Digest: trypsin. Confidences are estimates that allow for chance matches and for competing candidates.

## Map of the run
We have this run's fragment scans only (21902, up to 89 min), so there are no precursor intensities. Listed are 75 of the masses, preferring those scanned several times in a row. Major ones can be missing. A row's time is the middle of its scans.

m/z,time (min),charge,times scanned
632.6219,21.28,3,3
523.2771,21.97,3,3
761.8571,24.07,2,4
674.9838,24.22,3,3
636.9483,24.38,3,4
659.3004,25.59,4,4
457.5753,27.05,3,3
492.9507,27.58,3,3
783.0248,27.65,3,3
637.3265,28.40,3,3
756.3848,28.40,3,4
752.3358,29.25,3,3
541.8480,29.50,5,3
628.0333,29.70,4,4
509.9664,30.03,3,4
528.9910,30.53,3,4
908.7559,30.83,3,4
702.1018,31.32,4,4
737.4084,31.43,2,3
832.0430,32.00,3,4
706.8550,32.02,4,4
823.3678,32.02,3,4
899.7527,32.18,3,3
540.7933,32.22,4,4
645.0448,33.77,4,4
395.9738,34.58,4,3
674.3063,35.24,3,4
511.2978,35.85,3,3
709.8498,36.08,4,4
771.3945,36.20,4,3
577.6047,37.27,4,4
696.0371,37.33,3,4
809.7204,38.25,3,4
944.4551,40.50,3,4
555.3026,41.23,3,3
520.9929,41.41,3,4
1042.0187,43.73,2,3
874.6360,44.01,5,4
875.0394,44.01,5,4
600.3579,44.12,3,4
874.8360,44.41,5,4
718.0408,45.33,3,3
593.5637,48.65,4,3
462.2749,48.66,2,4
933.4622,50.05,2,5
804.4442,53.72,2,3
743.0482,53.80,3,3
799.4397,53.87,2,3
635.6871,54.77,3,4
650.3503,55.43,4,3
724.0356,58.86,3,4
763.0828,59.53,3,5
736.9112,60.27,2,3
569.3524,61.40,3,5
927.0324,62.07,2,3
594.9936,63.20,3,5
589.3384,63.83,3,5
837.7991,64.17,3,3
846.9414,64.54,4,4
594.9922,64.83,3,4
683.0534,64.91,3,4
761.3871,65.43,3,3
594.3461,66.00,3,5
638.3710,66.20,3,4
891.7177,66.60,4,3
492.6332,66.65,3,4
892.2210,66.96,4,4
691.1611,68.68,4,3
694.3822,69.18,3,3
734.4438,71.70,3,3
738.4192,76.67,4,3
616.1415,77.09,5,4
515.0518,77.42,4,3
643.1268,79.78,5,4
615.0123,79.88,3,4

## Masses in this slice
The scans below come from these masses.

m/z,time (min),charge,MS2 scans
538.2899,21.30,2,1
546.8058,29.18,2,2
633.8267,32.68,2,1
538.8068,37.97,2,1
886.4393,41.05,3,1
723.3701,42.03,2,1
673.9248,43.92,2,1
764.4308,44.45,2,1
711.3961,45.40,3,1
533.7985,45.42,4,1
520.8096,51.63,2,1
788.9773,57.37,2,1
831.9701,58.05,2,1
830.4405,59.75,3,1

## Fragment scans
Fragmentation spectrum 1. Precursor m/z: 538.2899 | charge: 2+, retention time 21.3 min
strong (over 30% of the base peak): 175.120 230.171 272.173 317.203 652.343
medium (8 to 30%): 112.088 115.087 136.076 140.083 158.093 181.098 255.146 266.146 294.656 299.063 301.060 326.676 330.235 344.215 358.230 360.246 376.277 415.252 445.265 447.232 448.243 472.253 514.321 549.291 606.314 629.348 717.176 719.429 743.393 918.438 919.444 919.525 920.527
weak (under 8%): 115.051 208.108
Match: [+229.1629]-NAVDNASR
Match confidence: almost certain, 99%
Peak labels: R-NH3 immonium at 112.088 | y1-NH3+ at 158.093 | y1+ at 175.120 | whole tag at 230.171 | b1+ at 344.215 | b2+ at 415.252 | y4+ at 447.232 | b3+ at 514.321 | b4+ at 629.348 | b5+ at 743.393

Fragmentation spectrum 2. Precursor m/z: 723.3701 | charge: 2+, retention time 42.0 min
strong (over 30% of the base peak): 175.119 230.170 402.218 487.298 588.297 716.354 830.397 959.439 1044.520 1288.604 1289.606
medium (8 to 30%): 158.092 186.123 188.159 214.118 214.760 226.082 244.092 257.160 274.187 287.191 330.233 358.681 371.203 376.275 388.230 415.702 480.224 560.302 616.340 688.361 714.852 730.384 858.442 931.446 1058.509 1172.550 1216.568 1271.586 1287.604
Match: [+229.1629]-GDWQNEVNVR
Match confidence: almost certain, 99%
Peak labels: y1-NH3+ at 158.092 | y1+ at 175.119 | internal-VN-CO at 186.123 | internal-VN at 214.118 | internal-NE-H2O at 226.082 | whole tag at 230.170 | internal-NE at 244.092 | y2-NH3+ at 257.160 | y2+ at 274.187 | b1+ at 287.191 | y3-NH3+ at 371.203 | y3+ at 388.230 | b2+ at 402.218 | y4+ at 487.298 | a3+ at 560.302 | b3+ at 588.297 | y5+ at 616.340 | a4+ at 688.361 | precursor-NH3++ at 714.852 | b4+ at 716.354 | y6+ at 730.384 | b5+ at 830.397 | y7+ at 858.442 | a6+ at 931.446 | b6+ at 959.439 | y8+ at 1044.520 | b7+ at 1058.509 | b8+ at 1172.550

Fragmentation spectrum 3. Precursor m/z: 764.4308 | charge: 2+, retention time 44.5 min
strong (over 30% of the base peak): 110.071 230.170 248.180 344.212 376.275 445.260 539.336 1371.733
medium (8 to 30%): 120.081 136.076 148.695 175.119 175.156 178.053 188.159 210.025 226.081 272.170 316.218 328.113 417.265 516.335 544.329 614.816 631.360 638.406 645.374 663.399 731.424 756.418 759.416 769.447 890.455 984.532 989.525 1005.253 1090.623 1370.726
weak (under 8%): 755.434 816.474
Match: [+229.1629]-NTVSQMVYK[+229.1629]
Match confidence: almost certain, 99%
Peak labels: Y immonium at 136.076 | whole tag at 230.170 | a1+ at 316.218 | b1+ at 344.212 | y1+ at 376.275 | a2+ at 417.265 | b2+ at 445.260 | a3+ at 516.335 | y2+ at 539.336 | b3+ at 544.329 | b4+ at 631.360 | y3+ at 638.406 | a5+ at 731.424 | precursor-H2O++ at 755.434 | b5+ at 759.416 | y4+ at 769.447 | b6+ at 890.455 | y6+ at 984.532 | b7+ at 989.525

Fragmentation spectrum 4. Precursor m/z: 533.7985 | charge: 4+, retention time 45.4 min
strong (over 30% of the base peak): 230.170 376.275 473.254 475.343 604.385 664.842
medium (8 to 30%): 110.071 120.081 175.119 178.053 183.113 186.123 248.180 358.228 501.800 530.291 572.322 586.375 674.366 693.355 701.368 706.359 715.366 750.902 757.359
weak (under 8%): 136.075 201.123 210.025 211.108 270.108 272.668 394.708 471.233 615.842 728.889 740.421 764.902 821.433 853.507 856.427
Match: [+229.1629]-QDVPSFRPGDTVEVK[+229.1629]
Match confidence: almost certain, 99%
Peak labels: F immonium at 120.081 | internal-TV-H2O at 183.113 | internal-TV at 201.123 | whole tag at 230.170 | internal-PGD at 270.108 | b1+ at 358.228 | y1+ at 376.275 | b2+ at 473.254 | y2+ at 475.343 | b7++ at 530.291 | b3+ at 572.322 | y3-H2O+ at 586.375 | y3+ at 604.385 | b10++ at 664.842 | b11-H2O++ at 706.359 | b11++ at 715.366 | b12++ at 764.902

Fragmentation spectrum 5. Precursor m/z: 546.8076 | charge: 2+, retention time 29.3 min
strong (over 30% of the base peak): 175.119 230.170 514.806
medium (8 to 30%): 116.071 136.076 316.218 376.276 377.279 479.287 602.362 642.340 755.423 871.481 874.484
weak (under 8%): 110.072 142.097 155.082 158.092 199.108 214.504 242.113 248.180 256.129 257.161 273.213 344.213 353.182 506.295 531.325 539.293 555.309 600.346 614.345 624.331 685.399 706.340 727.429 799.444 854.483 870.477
Match: [+229.1629]-NM[+15.9949]AGSLVR
Match confidence: almost certain, 99%
Peak labels: y1-NH3+ at 158.092 | y1+ at 175.119 | whole tag at 230.170 | y2-NH3+ at 257.161 | a1+ at 316.218 | b1+ at 344.213 | precursor-CH4SO++ at 514.806 | y5+ at 531.325 | b4-CH4SO+ at 555.309 | y6+ at 602.362 | b5-CH4SO+ at 642.340 | y7-CH4SO+ at 685.399 | b5+ at 706.340 | b6-CH4SO+ at 755.423

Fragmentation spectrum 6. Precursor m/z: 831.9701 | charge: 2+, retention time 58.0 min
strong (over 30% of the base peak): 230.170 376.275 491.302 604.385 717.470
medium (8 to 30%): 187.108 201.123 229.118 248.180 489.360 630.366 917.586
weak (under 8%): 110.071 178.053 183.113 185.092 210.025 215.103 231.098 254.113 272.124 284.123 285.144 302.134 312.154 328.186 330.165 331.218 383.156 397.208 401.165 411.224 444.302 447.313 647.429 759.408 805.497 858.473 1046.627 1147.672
Match: LDVSTTESLLIDK[+229.1629]
Match confidence: almost certain, 99%
Peak labels: internal-VS at 187.108 | a2+ at 201.123 | internal-DV at 215.103 | b2+ at 229.118 | whole tag at 230.170 | internal-TE at 231.098 | internal-DVS-H2O at 284.123 | internal-DVS at 302.134 | internal-ESL-H2O at 312.154 | b3+ at 328.186 | internal-ESL at 330.165 | y1+ at 376.275 | b4-H2O+ at 397.208 | y2+ at 491.302 | y3+ at 604.385 | y4+ at 717.470 | y6+ at 917.586 | y7+ at 1046.627 | y8+ at 1147.672

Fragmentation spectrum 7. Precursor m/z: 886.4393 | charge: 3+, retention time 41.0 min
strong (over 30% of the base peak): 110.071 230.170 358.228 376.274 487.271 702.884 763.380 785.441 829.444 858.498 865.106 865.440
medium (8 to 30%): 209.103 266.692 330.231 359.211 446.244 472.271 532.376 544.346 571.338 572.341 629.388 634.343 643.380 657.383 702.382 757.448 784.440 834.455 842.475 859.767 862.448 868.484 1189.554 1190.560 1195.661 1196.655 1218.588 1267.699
Match: unidentified

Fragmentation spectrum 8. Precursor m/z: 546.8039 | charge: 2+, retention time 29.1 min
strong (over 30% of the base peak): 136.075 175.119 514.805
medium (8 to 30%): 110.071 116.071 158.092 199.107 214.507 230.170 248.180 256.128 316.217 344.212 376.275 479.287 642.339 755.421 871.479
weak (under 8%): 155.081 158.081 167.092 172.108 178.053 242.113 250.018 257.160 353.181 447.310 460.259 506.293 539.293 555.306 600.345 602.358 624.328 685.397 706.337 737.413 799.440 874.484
The same precursor as scan 5 and at about the same time. Shared peaks include scan 5's b1+, b5+, y1+ and y6+.
Match: [+229.1629]-NM[+15.9949]AGSLVR
Match confidence: almost certain, 99%
Peak labels: y1-NH3+ at 158.092 | y1+ at 175.119 | whole tag at 230.170 | y2-NH3+ at 257.160 | a1+ at 316.217 | b1+ at 344.212 | precursor-CH4SO++ at 514.805 | b4-CH4SO+ at 555.306 | y6+ at 602.358 | b5-CH4SO+ at 642.339 | y7-CH4SO+ at 685.397 | b5+ at 706.337 | b6-CH4SO+ at 755.421

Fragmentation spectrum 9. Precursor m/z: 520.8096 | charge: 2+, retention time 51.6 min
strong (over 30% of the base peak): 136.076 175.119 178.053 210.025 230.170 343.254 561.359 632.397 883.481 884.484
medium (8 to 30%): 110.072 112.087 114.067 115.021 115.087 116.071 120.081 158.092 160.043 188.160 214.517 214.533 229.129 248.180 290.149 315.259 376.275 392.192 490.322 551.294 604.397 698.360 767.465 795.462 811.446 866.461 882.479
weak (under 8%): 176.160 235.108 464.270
Match: [+229.1629]-LFAAYAR
Match confidence: almost certain, 99%
Peak labels: R-NH3 immonium at 112.087 | F immonium at 120.081 | Y immonium at 136.076 | y1-NH3+ at 158.092 | y1+ at 175.119 | y2-NH3+ at 229.129 | whole tag at 230.170 | internal-AY at 235.108 | internal-FAA at 290.149 | a1+ at 315.259 | b1+ at 343.254 | y3-NH3+ at 392.192 | b2+ at 490.322 | y5+ at 551.294 | b3+ at 561.359 | b4+ at 632.397 | y6+ at 698.360 | a5+ at 767.465 | b5+ at 795.462

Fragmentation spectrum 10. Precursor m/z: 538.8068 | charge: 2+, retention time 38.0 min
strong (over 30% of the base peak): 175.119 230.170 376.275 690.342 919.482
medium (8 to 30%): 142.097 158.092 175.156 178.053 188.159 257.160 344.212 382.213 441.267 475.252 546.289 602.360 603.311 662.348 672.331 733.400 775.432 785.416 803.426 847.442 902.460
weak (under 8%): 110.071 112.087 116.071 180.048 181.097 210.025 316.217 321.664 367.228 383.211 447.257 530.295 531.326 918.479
Against scan 8, this peptide measures about 15.99 Da lighter. Recurring here: scan 8's b1+, y1+ and y6+. Moved by the same mass: scan 8's b5+ to 690.342.
Match: [+229.1629]-NMAGSLVR
Match confidence: almost certain, 99%
Peak labels: R-NH3 immonium at 112.087 | y1-NH3+ at 158.092 | y1+ at 175.119 | whole tag at 230.170 | y2-NH3+ at 257.160 | a1+ at 316.217 | b1+ at 344.212 | a2+ at 447.257 | b2+ at 475.252 | precursor-NH3++ at 530.295 | y5+ at 531.326 | b3+ at 546.289 | y6+ at 602.360 | b4+ at 603.311 | a5+ at 662.348 | b5-H2O+ at 672.331 | b5+ at 690.342 | y7+ at 733.400 | a6+ at 775.432 | b6-H2O+ at 785.416 | b6+ at 803.426

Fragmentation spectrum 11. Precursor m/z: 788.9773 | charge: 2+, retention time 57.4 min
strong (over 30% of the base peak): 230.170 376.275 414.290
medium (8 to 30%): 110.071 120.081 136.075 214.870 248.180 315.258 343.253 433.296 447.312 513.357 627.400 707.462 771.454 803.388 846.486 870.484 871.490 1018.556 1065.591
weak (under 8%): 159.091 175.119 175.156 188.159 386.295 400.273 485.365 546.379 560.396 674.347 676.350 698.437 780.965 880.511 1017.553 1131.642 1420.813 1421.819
Match: [+229.1629]-LAVNAGDFIAK[+229.1629]
Match confidence: almost certain, 99%
Peak labels: F immonium at 120.081 | whole tag at 230.170 | a1+ at 315.258 | b1+ at 343.253 | y1+ at 376.275 | a2+ at 386.295 | b2+ at 414.290 | y2+ at 447.312 | a3+ at 485.365 | b3+ at 513.357 | y3+ at 560.396 | b4+ at 627.400 | b5+ at 698.437 | y4+ at 707.462 | b7+ at 870.484 | b8+ at 1017.553

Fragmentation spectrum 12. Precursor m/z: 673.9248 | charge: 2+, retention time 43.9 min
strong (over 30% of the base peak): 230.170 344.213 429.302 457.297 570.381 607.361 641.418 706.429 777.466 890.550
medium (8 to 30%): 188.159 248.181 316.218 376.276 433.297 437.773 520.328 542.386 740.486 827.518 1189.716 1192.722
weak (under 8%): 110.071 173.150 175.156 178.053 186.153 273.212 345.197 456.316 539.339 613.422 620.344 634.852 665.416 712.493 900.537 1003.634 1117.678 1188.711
Match: [+229.1629]-NIIAVSSGK[+229.1629]
Match confidence: almost certain, 99%
Peak labels: whole tag at 230.170 | a1+ at 316.218 | b1+ at 344.213 | y1+ at 376.276 | a2+ at 429.302 | y2+ at 433.297 | b2+ at 457.297 | y3+ at 520.328 | a3+ at 542.386 | b3+ at 570.381 | y4+ at 607.361 | a4+ at 613.422 | b4+ at 641.418 | precursor-NH3++ at 665.416 | y5+ at 706.429 | a5+ at 712.493 | b5+ at 740.486 | y6+ at 777.466 | b6+ at 827.518 | y7+ at 890.550 | y8+ at 1003.634

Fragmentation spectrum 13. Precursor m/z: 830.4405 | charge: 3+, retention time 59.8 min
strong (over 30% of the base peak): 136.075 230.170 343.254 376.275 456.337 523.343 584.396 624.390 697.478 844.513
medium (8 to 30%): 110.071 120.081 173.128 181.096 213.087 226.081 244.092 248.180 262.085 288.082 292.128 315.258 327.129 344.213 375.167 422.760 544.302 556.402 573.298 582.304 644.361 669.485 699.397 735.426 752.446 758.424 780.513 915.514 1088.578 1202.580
Match: [+229.1629]-LIQLM[+15.9949]NETVDGDYQTFK[+229.1629]
Match confidence: almost certain, 99%
Peak labels: F immonium at 120.081 | Y immonium at 136.075 | internal-NE-H2O at 226.081 | whole tag at 230.170 | internal-NE at 244.092 | internal-M[+15.9949]N at 262.085 | internal-DGD at 288.082 | internal-YQ at 292.128 | a1+ at 315.258 | b1+ at 343.254 | internal-LM[+15.9949]N at 375.167 | y1+ at 376.275 | b2+ at 456.337 | y2+ at 523.343 | a3+ at 556.402 | b3+ at 584.396 | y3+ at 624.390 | a4+ at 669.485 | b4+ at 697.478 | y4-NH3+ at 735.426 | y4+ at 752.446 | b5-CH4SO+ at 780.513 | b5+ at 844.513 | y5+ at 915.514 | y8+ at 1202.580

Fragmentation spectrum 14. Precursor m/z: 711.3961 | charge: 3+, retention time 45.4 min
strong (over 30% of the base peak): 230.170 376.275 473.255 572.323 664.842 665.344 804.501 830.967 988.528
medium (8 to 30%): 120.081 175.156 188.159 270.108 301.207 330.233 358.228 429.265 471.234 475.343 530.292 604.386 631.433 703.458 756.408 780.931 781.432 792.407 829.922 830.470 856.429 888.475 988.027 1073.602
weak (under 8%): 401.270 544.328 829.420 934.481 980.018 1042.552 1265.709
The same neutral mass as scan 4, in a different charge state and at about the same time. Recurring here: scan 4's b1+, b2+, b3+, b7++, b10++, y1+, y2+ and y3+.
Match: [+229.1629]-QDVPSFRPGDTVEVK[+229.1629]
Match confidence: almost certain, 99%
Peak labels: F immonium at 120.081 | whole tag at 230.170 | internal-PGD at 270.108 | a1+ at 330.233 | b1+ at 358.228 | y1+ at 376.275 | b2+ at 473.255 | y2+ at 475.343 | b7++ at 530.292 | a3+ at 544.328 | b3+ at 572.323 | y3+ at 604.386 | b10++ at 664.842 | b10++ M+1 at 665.344 | y4+ at 703.458 | b5+ at 756.408 | y12++ at 780.931 | y12++ M+1 at 781.432 | y5+ at 804.501 | b13++ at 829.420 | b13++ M+1 at 829.922 | y13++ at 830.470 | y13++ M+1 at 830.967 | b7-NH3+ at 1042.552 | y8+ at 1073.602

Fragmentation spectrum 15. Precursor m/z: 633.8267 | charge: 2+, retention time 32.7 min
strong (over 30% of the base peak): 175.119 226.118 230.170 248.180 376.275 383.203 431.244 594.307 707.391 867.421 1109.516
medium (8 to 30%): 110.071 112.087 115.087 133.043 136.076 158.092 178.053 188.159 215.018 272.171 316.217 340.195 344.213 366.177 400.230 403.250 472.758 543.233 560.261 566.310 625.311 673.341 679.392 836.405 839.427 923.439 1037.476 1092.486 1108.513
Match: [+229.1629]-NSYIC[+57.0215]PQR
Match confidence: almost certain, 99%
Peak labels: R-NH3 immonium at 112.087 | C(cam) immonium at 133.043 | Y immonium at 136.076 | y1-NH3+ at 158.092 | y1+ at 175.119 | internal-PQ at 226.118 | whole tag at 230.170 | a1+ at 316.217 | b1+ at 344.213 | y3-NH3+ at 383.203 | y3+ at 400.230 | a2+ at 403.250 | b2+ at 431.244 | y4-NH3+ at 543.233 | y4+ at 560.261 | a3+ at 566.310 | b3+ at 594.307 | precursor-NH3++ at 625.311 | y5+ at 673.341 | a4+ at 679.392 | b4+ at 707.391 | y6+ at 836.405 | a5+ at 839.427 | b5+ at 867.421 | y7+ at 923.439

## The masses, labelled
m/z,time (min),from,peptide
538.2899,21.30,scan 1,[+229.1629]-NAVDNASR
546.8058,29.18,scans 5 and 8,[+229.1629]-NM[+15.9949]AGSLVR
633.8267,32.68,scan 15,[+229.1629]-NSYIC[+57.0215]PQR
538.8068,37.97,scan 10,[+229.1629]-NMAGSLVR
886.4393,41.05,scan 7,unknown
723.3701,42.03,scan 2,[+229.1629]-GDWQNEVNVR
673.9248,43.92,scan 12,[+229.1629]-NIIAVSSGK[+229.1629]
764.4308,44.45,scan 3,[+229.1629]-NTVSQMVYK[+229.1629]
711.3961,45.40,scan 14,[+229.1629]-QDVPSFRPGDTVEVK[+229.1629]
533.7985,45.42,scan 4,[+229.1629]-QDVPSFRPGDTVEVK[+229.1629]
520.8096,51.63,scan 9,[+229.1629]-LFAAYAR
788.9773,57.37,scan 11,[+229.1629]-LAVNAGDFIAK[+229.1629]
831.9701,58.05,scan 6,LDVSTTESLLIDK[+229.1629]
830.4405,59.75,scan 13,[+229.1629]-LIQLM[+15.9949]NETVDGDYQTFK[+229.1629]